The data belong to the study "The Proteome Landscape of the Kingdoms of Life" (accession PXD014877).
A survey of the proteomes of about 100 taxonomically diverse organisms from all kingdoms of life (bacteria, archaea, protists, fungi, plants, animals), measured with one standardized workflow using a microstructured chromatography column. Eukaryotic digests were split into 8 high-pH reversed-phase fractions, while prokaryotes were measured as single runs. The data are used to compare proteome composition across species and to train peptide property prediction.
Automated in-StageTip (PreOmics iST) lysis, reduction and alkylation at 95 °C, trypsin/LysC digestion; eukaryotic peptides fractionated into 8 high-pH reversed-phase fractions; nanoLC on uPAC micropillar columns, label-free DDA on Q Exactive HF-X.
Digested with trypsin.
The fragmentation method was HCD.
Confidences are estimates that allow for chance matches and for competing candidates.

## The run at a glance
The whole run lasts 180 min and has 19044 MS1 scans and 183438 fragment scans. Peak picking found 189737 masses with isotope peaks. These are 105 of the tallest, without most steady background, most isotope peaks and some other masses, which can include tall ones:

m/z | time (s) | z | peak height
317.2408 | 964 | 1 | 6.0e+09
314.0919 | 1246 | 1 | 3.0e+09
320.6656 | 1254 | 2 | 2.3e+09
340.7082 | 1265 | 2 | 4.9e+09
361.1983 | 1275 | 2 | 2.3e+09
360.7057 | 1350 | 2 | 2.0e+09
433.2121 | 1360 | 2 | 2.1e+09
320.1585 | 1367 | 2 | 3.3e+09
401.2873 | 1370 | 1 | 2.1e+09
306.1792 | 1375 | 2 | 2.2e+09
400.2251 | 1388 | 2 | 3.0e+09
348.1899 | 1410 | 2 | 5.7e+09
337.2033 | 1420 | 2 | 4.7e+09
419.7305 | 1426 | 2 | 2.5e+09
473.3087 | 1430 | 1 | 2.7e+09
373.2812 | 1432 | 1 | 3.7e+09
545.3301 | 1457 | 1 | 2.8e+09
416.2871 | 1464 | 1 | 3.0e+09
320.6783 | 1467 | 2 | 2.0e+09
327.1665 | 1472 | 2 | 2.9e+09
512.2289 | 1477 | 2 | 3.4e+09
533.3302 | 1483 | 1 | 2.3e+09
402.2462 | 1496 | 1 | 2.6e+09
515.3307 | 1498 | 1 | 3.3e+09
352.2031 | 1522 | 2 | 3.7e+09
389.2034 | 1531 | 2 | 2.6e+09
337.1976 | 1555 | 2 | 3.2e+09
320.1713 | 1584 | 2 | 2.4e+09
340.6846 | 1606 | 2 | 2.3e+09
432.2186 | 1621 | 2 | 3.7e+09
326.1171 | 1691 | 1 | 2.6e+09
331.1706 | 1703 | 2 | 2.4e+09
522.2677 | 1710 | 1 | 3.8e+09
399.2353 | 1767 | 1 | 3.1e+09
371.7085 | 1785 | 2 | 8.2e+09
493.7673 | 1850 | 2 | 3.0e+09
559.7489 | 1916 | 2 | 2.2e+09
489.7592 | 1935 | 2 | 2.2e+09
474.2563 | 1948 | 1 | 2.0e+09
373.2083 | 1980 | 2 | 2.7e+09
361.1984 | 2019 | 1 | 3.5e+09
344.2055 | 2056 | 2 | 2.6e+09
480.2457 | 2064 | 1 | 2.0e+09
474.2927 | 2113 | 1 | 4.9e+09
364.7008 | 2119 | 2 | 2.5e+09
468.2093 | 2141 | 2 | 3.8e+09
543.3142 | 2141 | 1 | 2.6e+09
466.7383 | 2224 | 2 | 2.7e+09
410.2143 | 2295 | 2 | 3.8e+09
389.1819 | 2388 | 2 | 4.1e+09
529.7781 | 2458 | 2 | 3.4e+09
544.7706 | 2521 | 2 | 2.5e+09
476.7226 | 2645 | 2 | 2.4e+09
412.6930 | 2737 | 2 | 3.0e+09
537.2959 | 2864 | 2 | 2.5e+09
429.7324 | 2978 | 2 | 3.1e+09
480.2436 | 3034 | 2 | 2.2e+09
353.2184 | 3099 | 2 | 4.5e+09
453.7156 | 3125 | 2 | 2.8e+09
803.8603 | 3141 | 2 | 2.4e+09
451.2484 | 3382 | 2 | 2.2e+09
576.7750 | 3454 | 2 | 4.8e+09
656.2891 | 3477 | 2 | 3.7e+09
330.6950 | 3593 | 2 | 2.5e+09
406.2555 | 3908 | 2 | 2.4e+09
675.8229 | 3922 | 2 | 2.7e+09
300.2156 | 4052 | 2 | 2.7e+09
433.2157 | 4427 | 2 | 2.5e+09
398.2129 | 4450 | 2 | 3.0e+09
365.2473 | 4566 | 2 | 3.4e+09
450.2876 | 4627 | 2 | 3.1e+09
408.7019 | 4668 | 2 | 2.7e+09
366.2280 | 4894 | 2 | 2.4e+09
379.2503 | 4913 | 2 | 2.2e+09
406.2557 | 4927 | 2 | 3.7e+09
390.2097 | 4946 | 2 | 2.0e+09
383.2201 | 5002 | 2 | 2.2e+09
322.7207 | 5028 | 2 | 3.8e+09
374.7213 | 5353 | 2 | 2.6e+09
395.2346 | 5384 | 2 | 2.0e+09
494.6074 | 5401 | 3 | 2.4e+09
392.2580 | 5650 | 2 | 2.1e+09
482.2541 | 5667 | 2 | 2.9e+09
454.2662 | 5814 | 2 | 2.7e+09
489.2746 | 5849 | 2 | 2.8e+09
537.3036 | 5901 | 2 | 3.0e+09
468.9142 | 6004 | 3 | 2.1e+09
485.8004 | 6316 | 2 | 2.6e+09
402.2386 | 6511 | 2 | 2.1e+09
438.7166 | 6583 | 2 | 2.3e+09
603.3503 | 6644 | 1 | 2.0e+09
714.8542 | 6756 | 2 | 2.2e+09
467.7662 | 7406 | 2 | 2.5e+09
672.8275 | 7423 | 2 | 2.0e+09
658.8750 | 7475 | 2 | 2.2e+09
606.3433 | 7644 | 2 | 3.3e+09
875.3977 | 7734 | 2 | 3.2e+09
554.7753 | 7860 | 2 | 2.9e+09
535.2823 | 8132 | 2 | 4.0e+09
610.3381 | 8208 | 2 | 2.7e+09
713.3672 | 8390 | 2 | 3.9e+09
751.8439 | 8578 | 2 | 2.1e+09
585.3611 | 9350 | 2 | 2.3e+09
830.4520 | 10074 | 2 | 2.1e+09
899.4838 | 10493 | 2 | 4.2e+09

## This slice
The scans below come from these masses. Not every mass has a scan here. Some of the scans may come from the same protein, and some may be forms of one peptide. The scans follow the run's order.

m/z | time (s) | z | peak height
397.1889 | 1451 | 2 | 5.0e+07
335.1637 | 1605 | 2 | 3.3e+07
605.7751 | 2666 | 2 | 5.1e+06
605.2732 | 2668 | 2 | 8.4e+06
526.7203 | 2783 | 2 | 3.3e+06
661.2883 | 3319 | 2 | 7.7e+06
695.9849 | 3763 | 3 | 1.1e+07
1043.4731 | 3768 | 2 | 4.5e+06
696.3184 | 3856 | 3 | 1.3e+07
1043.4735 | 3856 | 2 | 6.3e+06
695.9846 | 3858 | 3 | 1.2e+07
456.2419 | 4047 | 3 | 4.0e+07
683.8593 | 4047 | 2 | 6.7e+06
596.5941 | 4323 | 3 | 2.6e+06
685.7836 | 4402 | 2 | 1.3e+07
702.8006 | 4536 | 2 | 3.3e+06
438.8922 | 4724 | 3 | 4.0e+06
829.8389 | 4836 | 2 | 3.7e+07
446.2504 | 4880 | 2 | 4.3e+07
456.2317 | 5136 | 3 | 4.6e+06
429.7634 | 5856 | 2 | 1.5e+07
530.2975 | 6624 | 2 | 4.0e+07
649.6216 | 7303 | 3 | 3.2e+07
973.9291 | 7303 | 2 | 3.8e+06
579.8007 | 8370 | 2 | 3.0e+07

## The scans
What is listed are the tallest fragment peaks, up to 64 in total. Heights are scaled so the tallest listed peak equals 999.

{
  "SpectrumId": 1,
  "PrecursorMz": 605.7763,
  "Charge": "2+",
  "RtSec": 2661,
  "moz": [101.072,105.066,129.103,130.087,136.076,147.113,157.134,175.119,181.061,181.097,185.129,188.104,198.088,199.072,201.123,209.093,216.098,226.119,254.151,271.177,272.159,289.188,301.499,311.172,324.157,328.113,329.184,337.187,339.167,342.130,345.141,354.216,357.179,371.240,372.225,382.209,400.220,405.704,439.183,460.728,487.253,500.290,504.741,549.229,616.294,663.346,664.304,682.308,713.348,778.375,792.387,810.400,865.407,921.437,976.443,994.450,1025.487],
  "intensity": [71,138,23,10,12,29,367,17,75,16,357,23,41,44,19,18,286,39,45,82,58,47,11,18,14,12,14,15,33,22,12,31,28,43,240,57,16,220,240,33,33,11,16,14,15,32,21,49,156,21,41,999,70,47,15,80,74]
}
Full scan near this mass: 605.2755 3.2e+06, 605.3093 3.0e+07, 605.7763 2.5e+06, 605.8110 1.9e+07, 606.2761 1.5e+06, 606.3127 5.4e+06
Identified fragments: 175.12 = y_1+; 371.24 = y_3+; 663.35 = y_5+; 778.38 = y_6+; 865.41 = y_7+; 994.45 = y_8+; 216.10 = b_2+; 345.14 = b_3+; 354.22 = y_3-NH3+; 976.44 = y_8-H2O+; 198.09 = b_2-H2O+; 199.07 = b_2-NH3+; 328.11 = b_3-NH3+; 188.10 = a_2+; 101.07 = Q immonium; 136.08 = Y immonium
Sequence: SQESDYEPVR via the M+1 peak, confident

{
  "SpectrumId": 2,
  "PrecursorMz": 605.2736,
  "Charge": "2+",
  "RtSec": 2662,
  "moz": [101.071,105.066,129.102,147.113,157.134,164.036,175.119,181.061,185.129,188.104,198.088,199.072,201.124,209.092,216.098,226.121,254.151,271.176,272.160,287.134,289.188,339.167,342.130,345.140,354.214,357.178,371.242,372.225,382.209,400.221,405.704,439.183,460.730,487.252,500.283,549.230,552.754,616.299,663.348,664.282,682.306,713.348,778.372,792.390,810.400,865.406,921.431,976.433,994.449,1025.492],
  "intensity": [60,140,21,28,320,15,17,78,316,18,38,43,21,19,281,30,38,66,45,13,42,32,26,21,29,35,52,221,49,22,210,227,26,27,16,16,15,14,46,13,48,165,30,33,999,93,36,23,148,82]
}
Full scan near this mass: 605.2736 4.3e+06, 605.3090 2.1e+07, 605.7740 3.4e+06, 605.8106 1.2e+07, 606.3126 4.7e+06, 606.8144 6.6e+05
Identified fragments: 175.12 = y_1+; 371.24 = y_3+; 500.28 = y_4+; 663.35 = y_5+; 778.37 = y_6+; 865.41 = y_7+; 994.45 = y_8+; 216.10 = b_2+; 345.14 = b_3+; 354.21 = y_3-NH3+; 976.43 = y_8-H2O+; 552.75 = y_9-H2O++; 198.09 = b_2-H2O+; 199.07 = b_2-NH3+; 188.10 = a_2+; 101.07 = Q immonium
Sequence: SQESDYEPVR, confident

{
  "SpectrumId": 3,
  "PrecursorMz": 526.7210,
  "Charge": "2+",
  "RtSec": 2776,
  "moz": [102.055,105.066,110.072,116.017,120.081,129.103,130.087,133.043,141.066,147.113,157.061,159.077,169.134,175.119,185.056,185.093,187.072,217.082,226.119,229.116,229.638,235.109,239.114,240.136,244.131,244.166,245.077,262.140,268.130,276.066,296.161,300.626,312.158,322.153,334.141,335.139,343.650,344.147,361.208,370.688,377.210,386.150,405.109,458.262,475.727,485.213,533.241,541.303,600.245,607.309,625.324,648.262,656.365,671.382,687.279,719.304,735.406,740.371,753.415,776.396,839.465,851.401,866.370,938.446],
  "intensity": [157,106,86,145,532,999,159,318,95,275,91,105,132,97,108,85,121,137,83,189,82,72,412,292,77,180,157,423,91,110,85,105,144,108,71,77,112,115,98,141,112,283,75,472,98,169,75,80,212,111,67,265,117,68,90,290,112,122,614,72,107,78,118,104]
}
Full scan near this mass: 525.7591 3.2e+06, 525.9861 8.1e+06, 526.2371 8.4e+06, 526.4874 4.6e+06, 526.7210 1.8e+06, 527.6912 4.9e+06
Identified fragments: 147.11 = y_1+; 244.17 = y_2+; 533.24 = y_4+; 648.26 = y_5+; 719.30 = y_6+; 866.37 = y_7+; 187.07 = b_2+; 334.14 = b_3+; 129.10 = y_1-H2O+; 130.09 = y_1-NH3+; 159.08 = a_2+; 405.11 = int. DEC(cam); 102.06 = E immonium; 120.08 = F immonium; 133.04 = C(cam) immonium
Sequence: ADFADEC(cam)PK, confident

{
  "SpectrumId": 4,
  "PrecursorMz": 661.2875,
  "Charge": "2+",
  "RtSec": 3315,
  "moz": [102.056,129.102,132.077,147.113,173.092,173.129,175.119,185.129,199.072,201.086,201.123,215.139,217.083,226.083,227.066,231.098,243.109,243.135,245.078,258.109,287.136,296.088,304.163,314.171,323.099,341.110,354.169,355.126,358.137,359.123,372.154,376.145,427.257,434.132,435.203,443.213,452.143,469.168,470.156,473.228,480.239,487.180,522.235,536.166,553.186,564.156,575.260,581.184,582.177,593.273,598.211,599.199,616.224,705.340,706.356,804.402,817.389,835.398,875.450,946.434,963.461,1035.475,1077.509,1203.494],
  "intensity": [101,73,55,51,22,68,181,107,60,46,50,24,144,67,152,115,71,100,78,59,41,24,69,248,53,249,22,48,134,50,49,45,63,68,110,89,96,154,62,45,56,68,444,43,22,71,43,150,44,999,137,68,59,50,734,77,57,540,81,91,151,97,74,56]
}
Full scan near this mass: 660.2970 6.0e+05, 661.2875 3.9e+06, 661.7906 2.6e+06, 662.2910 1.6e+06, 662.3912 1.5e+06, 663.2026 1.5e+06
Identified fragments: 175.12 = y_1+; 304.16 = y_2+; 435.20 = y_3+; 522.24 = y_4+; 593.27 = y_5+; 706.36 = y_6+; 835.40 = y_7+; 963.46 = y_8+; 1077.51 = y_9+; 245.08 = b_2+; 359.12 = b_3+; 487.18 = b_4+; 616.22 = b_5+; 287.14 = y_2-NH3+; 575.26 = y_5-H2O+; 817.39 = y_7-H2O+; 946.43 = y_8-NH3+; 473.23 = y_8-H2O++; 227.07 = b_2-H2O+; 341.11 = b_3-H2O+; 469.17 = b_4-H2O+; 470.16 = b_4-NH3+; 598.21 = b_5-H2O+; 599.20 = b_5-NH3+; 102.06 = a_1+; 217.08 = a_2+; 185.13 = int. IA; 215.14 = int. EI-CO; 243.11 = int. NQ; 243.14 = int. EI; 258.11 = int. QE; 314.17 = int. EIA; 358.14 = int. DNQ; 372.15 = int. NQE
Sequence: EDNQEIASMER, confident

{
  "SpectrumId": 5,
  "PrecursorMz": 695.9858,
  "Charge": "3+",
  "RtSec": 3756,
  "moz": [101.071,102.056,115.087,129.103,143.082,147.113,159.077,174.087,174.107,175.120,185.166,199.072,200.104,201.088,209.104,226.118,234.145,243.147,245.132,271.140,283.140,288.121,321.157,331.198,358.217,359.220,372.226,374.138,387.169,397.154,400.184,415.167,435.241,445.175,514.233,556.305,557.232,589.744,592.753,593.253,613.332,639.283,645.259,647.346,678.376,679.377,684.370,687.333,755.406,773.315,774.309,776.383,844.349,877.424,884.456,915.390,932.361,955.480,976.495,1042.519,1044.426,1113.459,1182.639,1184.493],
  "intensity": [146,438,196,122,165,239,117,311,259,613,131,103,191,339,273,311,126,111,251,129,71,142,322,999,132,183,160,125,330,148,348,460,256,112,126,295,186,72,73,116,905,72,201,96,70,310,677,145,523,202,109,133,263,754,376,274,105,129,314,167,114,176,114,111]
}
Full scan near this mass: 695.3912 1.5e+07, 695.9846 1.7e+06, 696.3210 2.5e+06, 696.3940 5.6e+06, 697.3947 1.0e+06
Identified fragments: 147.11 = y_1+; 234.15 = y_2+; 331.20 = y_3+; 556.31 = y_5+; 613.33 = y_6+; 684.37 = y_7+; 755.41 = y_8+; 884.46 = y_9+; 955.48 = y_10+; 1042.52 = y_11+; 143.08 = b_2+; 200.10 = b_3+; 271.14 = b_4+; 400.18 = b_5+; 773.32 = b_8+; 844.35 = b_9+; 915.39 = b_10+; 1044.43 = b_11+; 129.10 = y_1-H2O+; 1113.46 = b_12-H2O+; 1184.49 = b_13-H2O+; 115.09 = a_2+; 243.15 = a_4+; 159.08 = int. SA; 201.09 = int. AE; 226.12 = int. PQ; 283.14 = int. GPQ; 288.12 = int. AES; 374.14 = int. EPM(ox); 445.18 = int. AEPM(ox); 645.26 = int. PM(ox)EAAE; 101.07 = Q immonium; 102.06 = E immonium
Sequence: AAGAEPM(ox)EAAESAEAAGPQPSK, confident

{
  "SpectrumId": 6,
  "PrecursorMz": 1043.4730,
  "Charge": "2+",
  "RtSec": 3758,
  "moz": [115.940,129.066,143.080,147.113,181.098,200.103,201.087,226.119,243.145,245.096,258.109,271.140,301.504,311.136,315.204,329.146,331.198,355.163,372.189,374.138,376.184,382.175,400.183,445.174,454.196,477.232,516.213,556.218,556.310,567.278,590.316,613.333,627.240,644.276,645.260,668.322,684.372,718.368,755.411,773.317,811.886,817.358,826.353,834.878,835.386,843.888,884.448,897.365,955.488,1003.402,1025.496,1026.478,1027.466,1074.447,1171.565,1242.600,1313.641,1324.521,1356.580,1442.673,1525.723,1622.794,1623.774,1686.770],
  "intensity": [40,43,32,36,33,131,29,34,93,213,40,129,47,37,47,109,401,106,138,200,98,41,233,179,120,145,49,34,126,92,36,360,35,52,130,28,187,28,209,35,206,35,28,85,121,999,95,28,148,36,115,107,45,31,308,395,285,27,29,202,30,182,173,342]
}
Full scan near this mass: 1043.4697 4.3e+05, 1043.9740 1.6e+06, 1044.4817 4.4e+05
Same neutral mass as scan 5, in a different charge state and at about the same time. The peaks in common include that scan's y_1+, y_3+, y_5+, y_6+, y_7+, y_8+, y_9+ and y_10+.
Identified fragments: 147.11 = y_1+; 331.20 = y_3+; 556.31 = y_5+; 613.33 = y_6+; 684.37 = y_7+; 755.41 = y_8+; 884.45 = y_9+; 955.49 = y_10+; 1171.57 = y_12+; 1242.60 = y_13+; 1313.64 = y_14+; 1442.67 = y_15+; 1686.77 = y_17+; 843.89 = y_17++; 143.08 = b_2+; 200.10 = b_3+; 271.14 = b_4+; 400.18 = b_5+; 644.28 = b_7+; 773.32 = b_8+; 1025.50 = y_11-NH3+; 1525.72 = y_16-CH4SO+; 811.89 = y_17-CH4SO++; 834.88 = y_17-H2O++; 382.18 = b_5-H2O+; 243.15 = a_4+; 372.19 = a_5+; 129.07 = int. AG; 201.09 = int. AE; 226.12 = int. PQ; 245.10 = int. PM(ox); 258.11 = int. GAE; 329.15 = int. AGAE; 355.16 = int. GAEP; 374.14 = int. EPM(ox); 445.17 = int. AEPM(ox); 516.21 = int. PM(ox)EAA; 645.26 = int. PM(ox)EAAE; 835.39 = y_17-H2O++ iso1
Sequence: AAGAEPM(ox)EAAESAEAAGPQPSK, confident

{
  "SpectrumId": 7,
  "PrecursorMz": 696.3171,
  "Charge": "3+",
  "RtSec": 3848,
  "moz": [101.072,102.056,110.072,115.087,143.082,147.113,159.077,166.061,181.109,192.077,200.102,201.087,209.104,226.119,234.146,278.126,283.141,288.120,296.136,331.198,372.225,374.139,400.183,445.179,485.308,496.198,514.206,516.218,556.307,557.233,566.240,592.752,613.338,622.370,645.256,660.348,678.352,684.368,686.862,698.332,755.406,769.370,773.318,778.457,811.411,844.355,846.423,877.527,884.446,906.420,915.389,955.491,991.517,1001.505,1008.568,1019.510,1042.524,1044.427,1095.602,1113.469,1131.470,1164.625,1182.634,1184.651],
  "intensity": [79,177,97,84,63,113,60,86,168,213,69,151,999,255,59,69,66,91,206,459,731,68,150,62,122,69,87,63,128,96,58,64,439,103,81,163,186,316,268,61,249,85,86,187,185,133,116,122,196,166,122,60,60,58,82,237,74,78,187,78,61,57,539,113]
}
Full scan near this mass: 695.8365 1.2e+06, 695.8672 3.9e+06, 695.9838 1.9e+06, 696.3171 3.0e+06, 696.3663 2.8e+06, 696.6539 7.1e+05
Identified fragments: 147.11 = y_1+; 234.15 = y_2+; 331.20 = y_3+; 556.31 = y_5+; 613.34 = y_6+; 684.37 = y_7+; 755.41 = y_8+; 884.45 = y_9+; 955.49 = y_10+; 1042.52 = y_11+; 143.08 = b_2+; 200.10 = b_3+; 400.18 = b_5+; 773.32 = b_8+; 844.36 = b_9+; 915.39 = b_10+; 1044.43 = b_11+; 1131.47 = b_12+; 1113.47 = b_12-H2O+; 115.09 = a_2+; 226.12 = int. AGP; 283.14 = int. GPQ; 288.12 = int. AES; 374.14 = int. EPM(ox); 445.18 = int. AEPM(ox); 645.26 = int. PM(ox)EAAE; 101.07 = Q immonium; 102.06 = E immonium
Sequence: AAGAEPM(ox)EAAESAEAAGPQPSK via the M+1 peak, confident

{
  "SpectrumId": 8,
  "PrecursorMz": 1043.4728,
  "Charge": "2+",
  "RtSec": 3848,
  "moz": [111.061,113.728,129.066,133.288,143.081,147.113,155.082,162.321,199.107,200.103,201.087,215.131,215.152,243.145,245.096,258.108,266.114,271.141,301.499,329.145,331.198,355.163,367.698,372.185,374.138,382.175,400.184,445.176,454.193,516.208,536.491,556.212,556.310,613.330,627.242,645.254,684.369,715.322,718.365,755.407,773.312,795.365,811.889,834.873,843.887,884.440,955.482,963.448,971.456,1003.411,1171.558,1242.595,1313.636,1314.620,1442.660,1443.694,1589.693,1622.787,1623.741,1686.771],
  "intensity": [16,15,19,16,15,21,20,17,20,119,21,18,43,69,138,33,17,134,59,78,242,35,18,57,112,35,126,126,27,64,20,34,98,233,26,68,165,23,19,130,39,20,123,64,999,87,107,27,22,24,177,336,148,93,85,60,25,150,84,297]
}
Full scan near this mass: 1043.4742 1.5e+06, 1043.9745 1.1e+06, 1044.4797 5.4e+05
The same precursor as scan 6, but 2 min later. Shared peaks include that scan's y_9+, y_10+, y_12+, y_13+, y_14+, y_15+, y_17+ and y_17++.
Identified fragments: 147.11 = y_1+; 331.20 = y_3+; 556.31 = y_5+; 613.33 = y_6+; 684.37 = y_7+; 755.41 = y_8+; 884.44 = y_9+; 955.48 = y_10+; 1171.56 = y_12+; 1242.60 = y_13+; 1313.64 = y_14+; 1442.66 = y_15+; 1589.69 = y_16+; 795.37 = y_16++; 1686.77 = y_17+; 843.89 = y_17++; 143.08 = b_2+; 200.10 = b_3+; 271.14 = b_4+; 400.18 = b_5+; 773.31 = b_8+; 811.89 = y_17-CH4SO++; 834.87 = y_17-H2O++; 382.18 = b_5-H2O+; 243.15 = a_4+; 372.19 = a_5+; 129.07 = int. AG; 155.08 = int. GP; 201.09 = int. AE; 245.10 = int. PM(ox); 258.11 = int. GAE; 329.15 = int. AGAE; 355.16 = int. GAEP; 374.14 = int. EPM(ox); 445.18 = int. AEPM(ox); 516.21 = int. PM(ox)EAA; 645.25 = int. PM(ox)EAAE
Sequence: AAGAEPM(ox)EAAESAEAAGPQPSK, confident

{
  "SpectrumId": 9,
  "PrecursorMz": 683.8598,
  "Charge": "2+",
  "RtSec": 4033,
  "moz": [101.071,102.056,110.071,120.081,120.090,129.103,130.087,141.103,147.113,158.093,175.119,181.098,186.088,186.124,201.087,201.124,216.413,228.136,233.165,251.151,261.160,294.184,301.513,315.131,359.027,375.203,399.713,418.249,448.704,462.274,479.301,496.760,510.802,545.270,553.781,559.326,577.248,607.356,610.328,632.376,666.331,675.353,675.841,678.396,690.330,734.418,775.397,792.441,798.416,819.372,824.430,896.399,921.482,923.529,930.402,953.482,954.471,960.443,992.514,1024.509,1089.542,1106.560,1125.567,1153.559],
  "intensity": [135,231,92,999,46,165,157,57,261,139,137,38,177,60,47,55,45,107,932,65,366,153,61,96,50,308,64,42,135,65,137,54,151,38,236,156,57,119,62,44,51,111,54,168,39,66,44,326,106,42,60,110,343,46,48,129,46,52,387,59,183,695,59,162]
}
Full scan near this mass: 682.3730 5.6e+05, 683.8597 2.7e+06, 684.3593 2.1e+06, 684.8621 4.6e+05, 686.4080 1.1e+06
Identified fragments: 147.11 = y_1+; 294.18 = y_2+; 479.30 = y_3+; 607.36 = y_4+; 678.40 = y_5+; 792.44 = y_6+; 921.48 = y_7+; 992.51 = y_8+; 496.76 = y_8++; 1106.56 = y_9+; 553.78 = y_9++; 610.33 = y_10++; 261.16 = b_2+; 375.20 = b_3+; 129.10 = y_1-H2O+; 130.09 = y_1-NH3+; 462.27 = y_3-NH3+; 1089.54 = y_9-NH3+; 545.27 = y_9-NH3++; 233.17 = a_2+; 675.35 = parent-NH3++; 158.09 = int. NA-CO; 186.09 = int. NA; 201.09 = int. AE; 228.14 = int. LN; 315.13 = int. NAE; 101.07 = Q immonium; 102.06 = E immonium; 120.08 = F immonium
Sequence: FLNAENAQK(cam)FK, likely; FINAENAQK(cam)FK, unlikely
These differ only by I and L, which have the same mass.

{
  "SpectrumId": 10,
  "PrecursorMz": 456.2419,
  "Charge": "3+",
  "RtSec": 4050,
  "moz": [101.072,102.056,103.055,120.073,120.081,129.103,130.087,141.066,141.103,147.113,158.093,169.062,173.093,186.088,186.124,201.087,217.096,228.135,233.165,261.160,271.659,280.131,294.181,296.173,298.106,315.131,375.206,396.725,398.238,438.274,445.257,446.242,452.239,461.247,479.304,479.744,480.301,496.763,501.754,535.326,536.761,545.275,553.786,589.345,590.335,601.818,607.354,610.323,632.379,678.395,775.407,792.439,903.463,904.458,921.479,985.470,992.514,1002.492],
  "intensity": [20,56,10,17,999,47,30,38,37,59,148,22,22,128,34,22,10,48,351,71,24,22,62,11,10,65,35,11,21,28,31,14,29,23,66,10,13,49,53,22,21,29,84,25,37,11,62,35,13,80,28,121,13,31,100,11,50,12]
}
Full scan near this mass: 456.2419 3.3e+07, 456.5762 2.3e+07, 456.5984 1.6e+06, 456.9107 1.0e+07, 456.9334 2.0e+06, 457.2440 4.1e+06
Identified fragments: 147.11 = y_1+; 294.18 = y_2+; 479.30 = y_3+; 607.35 = y_4+; 678.40 = y_5+; 792.44 = y_6+; 396.73 = y_6++; 921.48 = y_7+; 461.25 = y_7++; 992.51 = y_8+; 496.76 = y_8++; 553.79 = y_9++; 610.32 = y_10++; 261.16 = b_2+; 375.21 = b_3+; 446.24 = b_4+; 129.10 = y_1-H2O+; 130.09 = y_1-NH3+; 589.35 = y_4-H2O+; 590.34 = y_4-NH3+; 775.41 = y_6-NH3+; 903.46 = y_7-H2O+; 904.46 = y_7-NH3+; 452.24 = y_7-H2O++; 545.28 = y_9-NH3++; 601.82 = y_10-NH3++; 233.17 = a_2+; 158.09 = int. NA-CO; 173.09 = int. AE-CO; 186.09 = int. NA; 201.09 = int. AE; 228.14 = int. LN; 315.13 = int. NAE; 101.07 = Q immonium; 102.06 = E immonium; 120.08 = F immonium
Sequence: FLNAENAQK(cam)FK, likely; FINAENAQK(cam)FK, unlikely
These differ only by I and L, which have the same mass.

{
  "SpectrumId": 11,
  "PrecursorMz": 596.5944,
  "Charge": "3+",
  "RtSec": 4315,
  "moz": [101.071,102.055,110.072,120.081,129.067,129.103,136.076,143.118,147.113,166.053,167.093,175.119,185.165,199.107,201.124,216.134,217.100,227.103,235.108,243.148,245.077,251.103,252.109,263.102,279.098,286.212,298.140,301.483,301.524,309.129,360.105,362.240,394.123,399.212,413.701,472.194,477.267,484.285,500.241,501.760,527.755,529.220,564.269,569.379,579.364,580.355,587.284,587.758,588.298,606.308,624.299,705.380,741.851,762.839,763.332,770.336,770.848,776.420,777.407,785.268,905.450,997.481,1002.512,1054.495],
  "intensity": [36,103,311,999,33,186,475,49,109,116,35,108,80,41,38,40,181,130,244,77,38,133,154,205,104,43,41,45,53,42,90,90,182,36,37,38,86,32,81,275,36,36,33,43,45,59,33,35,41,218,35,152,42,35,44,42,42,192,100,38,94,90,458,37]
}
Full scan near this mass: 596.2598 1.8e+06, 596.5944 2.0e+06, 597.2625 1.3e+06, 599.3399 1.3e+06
Identified fragments: 147.11 = y_1+; 362.24 = y_3+; 477.27 = y_4+; 606.31 = y_5+; 705.38 = y_6+; 776.42 = y_7+; 905.45 = y_8+; 1002.51 = y_9+; 501.76 = y_9++; 762.84 = y_13++; 263.10 = b_2+; 785.27 = b_6+; 129.10 = y_1-H2O+; 588.30 = y_5-H2O+; 235.11 = a_2+; 199.11 = int. EP-CO; 216.13 = int. SK; 227.10 = int. EP; 245.08 = int. DE; 251.10 = int. DY-CO; 279.10 = int. DY; 298.14 = int. PEA; 360.11 = int. DDE; 394.12 = int. DYD; 102.06 = E immonium; 120.08 = F immonium; 136.08 = Y immonium
Sequence: FDYDDEPEAVEDSKK via the M+1 peak, confident

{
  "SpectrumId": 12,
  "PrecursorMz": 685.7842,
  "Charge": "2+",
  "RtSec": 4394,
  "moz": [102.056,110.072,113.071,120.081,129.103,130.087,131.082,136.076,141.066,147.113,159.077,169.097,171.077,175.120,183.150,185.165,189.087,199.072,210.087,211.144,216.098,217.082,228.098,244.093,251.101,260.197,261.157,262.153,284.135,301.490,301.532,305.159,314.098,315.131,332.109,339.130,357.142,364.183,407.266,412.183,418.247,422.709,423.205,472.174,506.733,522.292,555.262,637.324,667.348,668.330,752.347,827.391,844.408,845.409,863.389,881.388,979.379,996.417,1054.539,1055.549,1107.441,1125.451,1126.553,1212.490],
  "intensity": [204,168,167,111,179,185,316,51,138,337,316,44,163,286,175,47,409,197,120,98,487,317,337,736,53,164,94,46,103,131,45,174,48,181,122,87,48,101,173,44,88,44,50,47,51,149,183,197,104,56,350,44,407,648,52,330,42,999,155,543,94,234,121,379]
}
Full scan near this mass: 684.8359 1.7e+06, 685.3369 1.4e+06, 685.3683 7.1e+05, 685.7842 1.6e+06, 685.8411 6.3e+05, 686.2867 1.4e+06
Identified fragments: 147.11 = y_1+; 260.20 = y_2+; 407.27 = y_3+; 522.29 = y_4+; 637.32 = y_5+; 752.35 = y_6+; 881.39 = y_7+; 996.42 = y_8+; 1125.45 = y_9+; 1212.49 = y_10+; 159.08 = b_2+; 129.10 = y_1-H2O+; 130.09 = y_1-NH3+; 1107.44 = y_9-H2O+; 141.07 = b_2-H2O+; 228.10 = b_3-H2O+; 357.14 = b_4-H2O+; 131.08 = a_2+; 314.10 = int. SED-H2O; 332.11 = int. SED; 102.06 = E immonium; 120.08 = F immonium
Sequence: GTSEDEDDDFLK, confident

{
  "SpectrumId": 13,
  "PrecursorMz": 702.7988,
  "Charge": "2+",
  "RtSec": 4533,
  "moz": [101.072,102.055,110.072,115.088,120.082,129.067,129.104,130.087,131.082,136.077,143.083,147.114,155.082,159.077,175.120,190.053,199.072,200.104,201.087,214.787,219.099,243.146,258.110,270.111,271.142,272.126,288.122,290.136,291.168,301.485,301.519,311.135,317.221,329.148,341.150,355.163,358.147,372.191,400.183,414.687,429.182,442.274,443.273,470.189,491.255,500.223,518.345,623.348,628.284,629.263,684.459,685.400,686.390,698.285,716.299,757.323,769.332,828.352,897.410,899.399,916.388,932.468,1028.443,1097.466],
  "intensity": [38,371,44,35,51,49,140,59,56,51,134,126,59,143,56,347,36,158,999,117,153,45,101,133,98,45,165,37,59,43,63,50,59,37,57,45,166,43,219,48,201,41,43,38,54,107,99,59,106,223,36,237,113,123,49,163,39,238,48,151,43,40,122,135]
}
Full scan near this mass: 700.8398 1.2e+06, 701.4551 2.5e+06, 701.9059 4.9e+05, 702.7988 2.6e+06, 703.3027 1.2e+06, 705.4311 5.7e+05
Compared with scan 8, the neutral mass is about 681.35 Da lighter. Shared peaks include scan 8's b_2+, b_3+, b_4+ and b_5+.
Identified fragments: 219.10 = y_2+; 290.14 = y_3+; 143.08 = b_2+; 200.10 = b_3+; 271.14 = b_4+; 400.18 = b_5+; 628.28 = b_7+; 757.32 = b_8+; 899.40 = b_10+; 1028.44 = b_11+; 201.09 = y_2-H2O+; 272.13 = y_3-H2O+; 1097.47 = b_12-H2O+; 115.09 = a_2+; 243.15 = a_4+; 372.19 = a_5+; 258.11 = int. GAE; 270.11 = int. AES-H2O; 288.12 = int. AES; 329.15 = int. AGAE; 355.16 = int. GAEP; 358.15 = int. EPM; 429.18 = int. AEPM; 500.22 = int. PMEAA; 629.26 = int. PMEAAE; 102.06 = E immonium
Sequence: AAGAEPMEAAESAEA, confident

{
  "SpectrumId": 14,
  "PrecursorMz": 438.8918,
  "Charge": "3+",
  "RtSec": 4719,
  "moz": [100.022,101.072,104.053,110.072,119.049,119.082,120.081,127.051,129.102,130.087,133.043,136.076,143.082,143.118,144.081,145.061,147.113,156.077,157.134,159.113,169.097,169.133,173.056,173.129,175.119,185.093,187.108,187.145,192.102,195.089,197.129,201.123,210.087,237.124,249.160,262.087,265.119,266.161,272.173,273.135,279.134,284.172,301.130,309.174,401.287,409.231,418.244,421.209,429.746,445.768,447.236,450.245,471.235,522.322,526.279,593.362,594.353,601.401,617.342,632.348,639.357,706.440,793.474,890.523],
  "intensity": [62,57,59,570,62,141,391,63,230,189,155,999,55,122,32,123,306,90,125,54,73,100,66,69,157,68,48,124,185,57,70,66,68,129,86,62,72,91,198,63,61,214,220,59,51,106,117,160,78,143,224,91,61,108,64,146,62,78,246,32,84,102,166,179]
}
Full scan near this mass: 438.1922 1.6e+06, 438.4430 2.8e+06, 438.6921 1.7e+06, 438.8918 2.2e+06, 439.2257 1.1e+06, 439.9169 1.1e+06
Identified fragments: 175.12 = y_1+; 272.17 = y_2+; 409.23 = y_3+; 522.32 = y_4+; 593.36 = y_5+; 706.44 = y_6+; 793.47 = y_7+; 890.52 = y_8+; 445.77 = y_8++; 265.12 = b_2+; 237.12 = a_2+; 110.07 = H immonium; 133.04 = C(cam) immonium; 136.08 = Y immonium
Sequence: YTC(cam)PSLALHPR, confident

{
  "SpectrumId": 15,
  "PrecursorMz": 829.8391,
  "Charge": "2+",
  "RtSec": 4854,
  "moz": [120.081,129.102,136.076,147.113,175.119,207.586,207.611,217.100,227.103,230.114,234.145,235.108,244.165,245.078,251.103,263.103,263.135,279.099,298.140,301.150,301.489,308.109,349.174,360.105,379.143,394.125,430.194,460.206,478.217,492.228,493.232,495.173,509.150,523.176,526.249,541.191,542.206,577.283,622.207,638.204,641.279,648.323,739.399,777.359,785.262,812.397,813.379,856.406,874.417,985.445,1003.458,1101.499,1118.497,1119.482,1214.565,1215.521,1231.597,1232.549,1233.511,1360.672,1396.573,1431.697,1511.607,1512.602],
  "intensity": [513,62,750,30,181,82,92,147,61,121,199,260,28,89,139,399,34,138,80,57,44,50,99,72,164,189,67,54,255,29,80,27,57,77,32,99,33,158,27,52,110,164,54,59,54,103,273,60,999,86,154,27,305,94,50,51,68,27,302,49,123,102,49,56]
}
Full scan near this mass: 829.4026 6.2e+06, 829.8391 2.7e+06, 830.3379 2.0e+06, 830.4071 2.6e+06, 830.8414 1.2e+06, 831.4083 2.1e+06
Identified fragments: 147.11 = y_1+; 234.15 = y_2+; 349.17 = y_3+; 478.22 = y_4+; 577.28 = y_5+; 648.32 = y_6+; 777.36 = y_7+; 874.42 = y_8+; 1003.46 = y_9+; 1118.50 = y_10+; 1233.51 = y_11+; 1396.57 = y_12+; 1511.61 = y_13+; 263.10 = b_2+; 541.19 = b_4+; 785.26 = b_6+; 129.10 = y_1-H2O+; 460.21 = y_4-H2O+; 856.41 = y_8-H2O+; 985.45 = y_9-H2O+; 493.23 = y_9-H2O++; 523.18 = b_4-H2O+; 638.20 = b_5-H2O+; 235.11 = a_2+; 227.10 = int. EP; 245.08 = int. DE; 251.10 = int. DY-CO; 279.10 = int. DY; 298.14 = int. PEA; 360.11 = int. DDE; 394.13 = int. DYD; 509.15 = int. DYDD; 526.25 = int. PEAVE; 641.28 = int. PEAVED; 120.08 = F immonium; 136.08 = Y immonium; 1512.60 = y_13+ iso1
Sequence: FDYDDEPEAVEDSK, confident

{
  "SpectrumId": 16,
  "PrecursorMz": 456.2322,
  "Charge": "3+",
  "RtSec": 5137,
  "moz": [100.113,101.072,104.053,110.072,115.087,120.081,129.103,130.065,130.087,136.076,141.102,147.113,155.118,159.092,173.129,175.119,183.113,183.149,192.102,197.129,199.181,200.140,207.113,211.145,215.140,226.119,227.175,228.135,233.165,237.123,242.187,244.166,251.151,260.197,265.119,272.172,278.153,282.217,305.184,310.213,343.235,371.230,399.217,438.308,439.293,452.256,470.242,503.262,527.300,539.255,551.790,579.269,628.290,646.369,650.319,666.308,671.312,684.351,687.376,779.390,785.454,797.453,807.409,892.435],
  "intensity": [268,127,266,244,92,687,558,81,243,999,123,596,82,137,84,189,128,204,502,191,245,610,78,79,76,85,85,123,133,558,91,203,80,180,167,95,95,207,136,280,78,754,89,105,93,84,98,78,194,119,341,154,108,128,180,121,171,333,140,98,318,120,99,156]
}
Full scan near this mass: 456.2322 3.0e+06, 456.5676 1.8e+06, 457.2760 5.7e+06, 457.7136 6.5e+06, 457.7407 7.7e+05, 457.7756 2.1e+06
Identified fragments: 147.11 = y_1+; 278.15 = y_2+; 892.44 = y_6+; 503.26 = y_7++; 551.79 = y_8++; 265.12 = b_2+; 129.10 = y_1-H2O+; 130.09 = y_1-NH3+; 237.12 = a_2+; 104.05 = M immonium; 136.08 = Y immonium; 159.09 = W immonium
Sequence: YTPLK(cam)ENWMK, likely; YTPLKE(cam)NWMK, unlikely
The peaks do not settle the modification site.

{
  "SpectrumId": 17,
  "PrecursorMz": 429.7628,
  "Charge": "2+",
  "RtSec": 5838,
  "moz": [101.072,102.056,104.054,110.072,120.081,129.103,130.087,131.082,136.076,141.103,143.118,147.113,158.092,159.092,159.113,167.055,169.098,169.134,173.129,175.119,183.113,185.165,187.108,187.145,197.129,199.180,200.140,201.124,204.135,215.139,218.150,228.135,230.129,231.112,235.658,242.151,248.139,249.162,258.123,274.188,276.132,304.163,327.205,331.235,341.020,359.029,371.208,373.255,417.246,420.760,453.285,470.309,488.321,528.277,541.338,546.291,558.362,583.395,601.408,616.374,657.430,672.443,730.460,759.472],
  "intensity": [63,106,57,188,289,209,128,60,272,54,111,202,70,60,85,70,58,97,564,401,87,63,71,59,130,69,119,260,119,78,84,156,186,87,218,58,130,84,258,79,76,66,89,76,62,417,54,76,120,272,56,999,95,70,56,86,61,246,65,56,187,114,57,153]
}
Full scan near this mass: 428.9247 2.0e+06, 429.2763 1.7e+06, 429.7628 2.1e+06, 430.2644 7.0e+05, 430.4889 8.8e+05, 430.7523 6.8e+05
Identified fragments: 175.12 = y_1+; 274.19 = y_2+; 373.26 = y_3+; 470.31 = y_4+; 235.66 = y_4++; 583.40 = y_5+; 730.46 = y_6+; 276.13 = b_2+; 158.09 = y_1-NH3+; 453.29 = y_4-NH3+; 258.12 = b_2-H2O+; 371.21 = b_3-H2O+; 101.07 = a_1+; 248.14 = a_2+; 420.76 = parent-H2O++; 120.08 = F immonium
Sequence: QFIPVVR, confident

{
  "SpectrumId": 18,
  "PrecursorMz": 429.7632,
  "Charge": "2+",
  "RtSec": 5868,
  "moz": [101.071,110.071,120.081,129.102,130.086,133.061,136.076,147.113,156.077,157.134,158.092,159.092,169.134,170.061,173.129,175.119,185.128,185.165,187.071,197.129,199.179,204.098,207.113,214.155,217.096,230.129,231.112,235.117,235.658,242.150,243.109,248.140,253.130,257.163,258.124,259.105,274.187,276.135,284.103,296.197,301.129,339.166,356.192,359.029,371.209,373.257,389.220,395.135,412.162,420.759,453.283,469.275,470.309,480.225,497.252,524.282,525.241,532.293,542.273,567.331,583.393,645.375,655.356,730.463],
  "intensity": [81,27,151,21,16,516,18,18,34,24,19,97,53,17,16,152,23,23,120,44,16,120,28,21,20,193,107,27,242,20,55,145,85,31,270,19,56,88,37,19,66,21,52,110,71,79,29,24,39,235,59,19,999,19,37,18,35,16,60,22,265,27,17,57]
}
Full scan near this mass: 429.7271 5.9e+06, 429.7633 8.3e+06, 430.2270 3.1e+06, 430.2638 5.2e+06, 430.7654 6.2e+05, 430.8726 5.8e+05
Same precursor as scan 17. Recurring here: scan 17's b_2+, y_1+, y_2+, y_3+, y_4+, y_4++, y_5+ and y_6+.
Identified fragments: 175.12 = y_1+; 274.19 = y_2+; 373.26 = y_3+; 470.31 = y_4+; 235.66 = y_4++; 583.39 = y_5+; 730.46 = y_6+; 276.14 = b_2+; 389.22 = b_3+; 158.09 = y_1-NH3+; 257.16 = y_2-NH3+; 453.28 = y_4-NH3+; 258.12 = b_2-H2O+; 259.11 = b_2-NH3+; 371.21 = b_3-H2O+; 567.33 = b_5-H2O+; 101.07 = a_1+; 248.14 = a_2+; 420.76 = parent-H2O++; 169.13 = int. PV-CO; 197.13 = int. PV; 296.20 = int. PVV; 120.08 = F immonium
Sequence: QFIPVVR, confident

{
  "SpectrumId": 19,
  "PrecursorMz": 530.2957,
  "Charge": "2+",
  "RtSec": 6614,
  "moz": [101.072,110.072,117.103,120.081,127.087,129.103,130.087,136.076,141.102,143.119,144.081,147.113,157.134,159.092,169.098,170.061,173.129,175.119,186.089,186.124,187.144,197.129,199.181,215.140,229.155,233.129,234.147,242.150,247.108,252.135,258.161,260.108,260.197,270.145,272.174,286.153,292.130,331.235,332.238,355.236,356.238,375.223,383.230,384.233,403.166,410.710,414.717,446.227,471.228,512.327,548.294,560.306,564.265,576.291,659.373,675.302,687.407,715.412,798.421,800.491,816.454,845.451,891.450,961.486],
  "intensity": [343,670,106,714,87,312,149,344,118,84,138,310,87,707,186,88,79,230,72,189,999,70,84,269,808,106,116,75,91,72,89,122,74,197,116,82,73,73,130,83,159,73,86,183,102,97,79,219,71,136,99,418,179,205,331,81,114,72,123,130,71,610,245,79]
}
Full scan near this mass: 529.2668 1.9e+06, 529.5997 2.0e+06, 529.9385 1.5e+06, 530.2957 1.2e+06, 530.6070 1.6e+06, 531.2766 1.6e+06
Identified fragments: 147.11 = y_1+; 375.22 = y_3+; 560.31 = y_5+; 659.37 = y_6+; 845.45 = y_7+; 215.14 = b_2+; 129.10 = y_1-H2O+; 130.09 = y_1-NH3+; 414.72 = y_7-NH3++; 197.13 = b_2-H2O+; 187.14 = a_2+; 101.07 = Q immonium; 159.09 = W immonium
Sequence: TLWVGQLDK, confident

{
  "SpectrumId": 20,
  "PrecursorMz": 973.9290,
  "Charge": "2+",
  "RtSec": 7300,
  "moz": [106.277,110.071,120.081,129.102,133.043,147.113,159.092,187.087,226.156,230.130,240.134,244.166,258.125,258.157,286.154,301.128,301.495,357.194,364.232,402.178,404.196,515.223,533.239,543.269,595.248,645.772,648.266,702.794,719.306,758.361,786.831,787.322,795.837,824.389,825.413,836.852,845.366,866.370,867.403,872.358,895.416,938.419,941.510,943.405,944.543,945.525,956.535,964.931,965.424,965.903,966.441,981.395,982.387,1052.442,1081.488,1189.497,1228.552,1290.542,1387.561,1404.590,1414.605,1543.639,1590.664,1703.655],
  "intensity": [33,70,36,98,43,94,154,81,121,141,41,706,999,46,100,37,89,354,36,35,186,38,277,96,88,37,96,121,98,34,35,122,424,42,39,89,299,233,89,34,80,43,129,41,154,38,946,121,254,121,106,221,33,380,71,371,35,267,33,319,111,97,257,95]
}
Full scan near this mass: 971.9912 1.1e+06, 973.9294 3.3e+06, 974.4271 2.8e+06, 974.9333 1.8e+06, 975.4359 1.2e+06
Relative to scan 3, this peptide measures about 894.42 Da heavier. Shared peaks include scan 3's y_1+, y_2+, y_4+, y_5+, y_6+ and y_7+. Moved by the same mass: that scan's b_2+ to 1081.49 (b_9+ here), b_3+ to 1228.55 (b_10+ here).
Identified fragments: 147.11 = y_1+; 244.17 = y_2+; 404.20 = y_3+; 533.24 = y_4+; 648.27 = y_5+; 719.31 = y_6+; 866.37 = y_7+; 981.40 = y_8+; 1052.44 = y_9+; 1189.50 = y_10+; 595.25 = y_10++; 1290.54 = y_11+; 645.77 = y_11++; 1404.59 = y_12+; 702.79 = y_12++; 1590.66 = y_13+; 795.84 = y_13++; 845.37 = y_14++; 938.42 = y_15++; 258.13 = b_2+; 357.19 = b_3+; 543.27 = b_4+; 758.36 = b_6+; 895.42 = b_7+; 966.44 = b_8+; 1081.49 = b_9+; 1228.55 = b_10+; 1414.61 = b_12+; 1543.64 = b_13+; 129.10 = y_1-H2O+; 226.16 = y_2-H2O+; 515.22 = y_4-H2O+; 1387.56 = y_12-NH3+; 786.83 = y_13-H2O++; 787.32 = y_13-NH3++; 836.85 = y_14-NH3++; 230.13 = a_2+; 964.93 = parent-H2O++; 965.42 = parent-NH3++; 286.15 = int. WV; 301.13 = int. WN; 402.18 = int. WNT; 110.07 = H immonium; 120.08 = F immonium; 133.04 = C(cam) immonium; 159.09 = W immonium
Sequence: AWVWNTHADFADEC(cam)PK, confident

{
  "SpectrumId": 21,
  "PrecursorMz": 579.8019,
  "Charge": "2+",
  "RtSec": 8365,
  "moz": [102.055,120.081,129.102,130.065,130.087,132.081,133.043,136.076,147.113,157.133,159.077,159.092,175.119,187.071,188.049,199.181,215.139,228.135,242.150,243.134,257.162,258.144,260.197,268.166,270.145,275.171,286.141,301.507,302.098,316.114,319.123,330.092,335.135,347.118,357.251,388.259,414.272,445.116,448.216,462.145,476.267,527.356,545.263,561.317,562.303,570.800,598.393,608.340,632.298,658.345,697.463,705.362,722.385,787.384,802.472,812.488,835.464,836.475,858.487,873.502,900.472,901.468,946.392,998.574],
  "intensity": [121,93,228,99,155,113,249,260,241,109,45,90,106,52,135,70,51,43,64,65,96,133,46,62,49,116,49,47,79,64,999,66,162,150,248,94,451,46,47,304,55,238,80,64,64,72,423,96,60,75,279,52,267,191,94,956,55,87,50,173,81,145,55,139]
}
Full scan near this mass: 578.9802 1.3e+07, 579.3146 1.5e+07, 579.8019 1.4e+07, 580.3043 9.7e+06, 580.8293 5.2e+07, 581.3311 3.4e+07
Identified fragments: 147.11 = y_1+; 260.20 = y_2+; 357.25 = y_3+; 414.27 = y_4+; 527.36 = y_5+; 598.39 = y_6+; 697.46 = y_7+; 812.49 = y_8+; 998.57 = y_9+; 347.12 = b_2+; 462.15 = b_3+; 129.10 = y_1-H2O+; 130.09 = y_1-NH3+; 133.04 = a_1+; 319.12 = a_2+; 570.80 = parent-H2O++; 242.15 = int. ALG; 268.17 = int. LGP; 286.14 = int. DVA; 159.09 = W immonium
Sequence: C(cam)WDVALGPLK, confident

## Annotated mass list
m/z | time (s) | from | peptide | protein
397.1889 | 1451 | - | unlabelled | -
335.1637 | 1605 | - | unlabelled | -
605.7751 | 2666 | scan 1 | SQESDYEPVR via the M+1 peak | IFT74
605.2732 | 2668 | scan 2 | SQESDYEPVR | IFT74
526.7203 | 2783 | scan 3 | ADFADEC(cam)PK | RANBP1
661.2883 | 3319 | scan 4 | EDNQEIASMER | IFT74
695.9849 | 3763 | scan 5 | AAGAEPM(ox)EAAESAEAAGPQPSK | PNO1
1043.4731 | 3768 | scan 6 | AAGAEPM(ox)EAAESAEAAGPQPSK | PNO1
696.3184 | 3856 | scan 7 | AAGAEPM(ox)EAAESAEAAGPQPSK via the M+1 peak | PNO1
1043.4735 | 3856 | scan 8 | AAGAEPM(ox)EAAESAEAAGPQPSK | PNO1
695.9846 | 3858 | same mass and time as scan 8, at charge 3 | AAGAEPM(ox)EAAESAEAAGPQPSK | PNO1
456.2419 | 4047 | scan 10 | FLNAENAQK(cam)FK (I or L uncertain) | RANBP1
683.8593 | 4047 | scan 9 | FLNAENAQK(cam)FK (I or L uncertain) | RANBP1
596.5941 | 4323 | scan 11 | FDYDDEPEAVEDSKK via the M+1 peak | Scaf4
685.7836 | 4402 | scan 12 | GTSEDEDDDFLK | RRN3
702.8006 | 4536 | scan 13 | AAGAEPMEAAESAEA | PNO1
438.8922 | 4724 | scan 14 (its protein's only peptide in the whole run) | YTC(cam)PSLALHPR | Wdr25 (rests on one peptide)
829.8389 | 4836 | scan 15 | FDYDDEPEAVEDSK | Scaf4
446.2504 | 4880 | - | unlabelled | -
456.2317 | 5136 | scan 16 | YTPLK(cam)ENWMK (uncertain) | PNO1, if the peptide is right
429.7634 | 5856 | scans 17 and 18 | QFIPVVR | RRN3
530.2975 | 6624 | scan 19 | TLWVGQLDK | Scaf4
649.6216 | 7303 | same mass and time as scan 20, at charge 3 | AWVWNTHADFADEC(cam)PK | RANBP1
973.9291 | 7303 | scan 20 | AWVWNTHADFADEC(cam)PK | RANBP1
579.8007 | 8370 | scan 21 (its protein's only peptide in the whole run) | C(cam)WDVALGPLK | emc4 (rests on one peptide)

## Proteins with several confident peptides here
- Scans 1, 2 and 4: 2 peptides of Intraflagellar transport 74 (IFT74, A0A8V0XYC7). These scans cover residues 306-316 and 559-568 of its 591 residues.
- Scans 3, 9, 10 and 20: 3 peptides of Ran-specific GTPase-activating protein (RANBP1, P43487, Homo sapiens). These scans cover residues 119-134 and 142-152 of its 201 residues.
- Scans 5, 6, 7, 8 and 13: 2 peptides of RNA-binding protein PNO1 (PNO1, Q5F414). These scans cover residues 25-46 of its 242 residues. Scan 16 may belong here too.
- Scans 11, 15 and 19: 3 peptides of SR-related and CTD-associated factor 4 (Scaf4, Q7TSH6, Mus musculus). These scans cover residues 255-269 and 570-578 of its 1183 residues.
- Scans 12, 17 and 18: 2 peptides of RRN3 homolog, RNA polymerase I transcription factor (RRN3, A0A8V0Z6C4). These scans cover residues 470-476 and 534-545 of its 589 residues.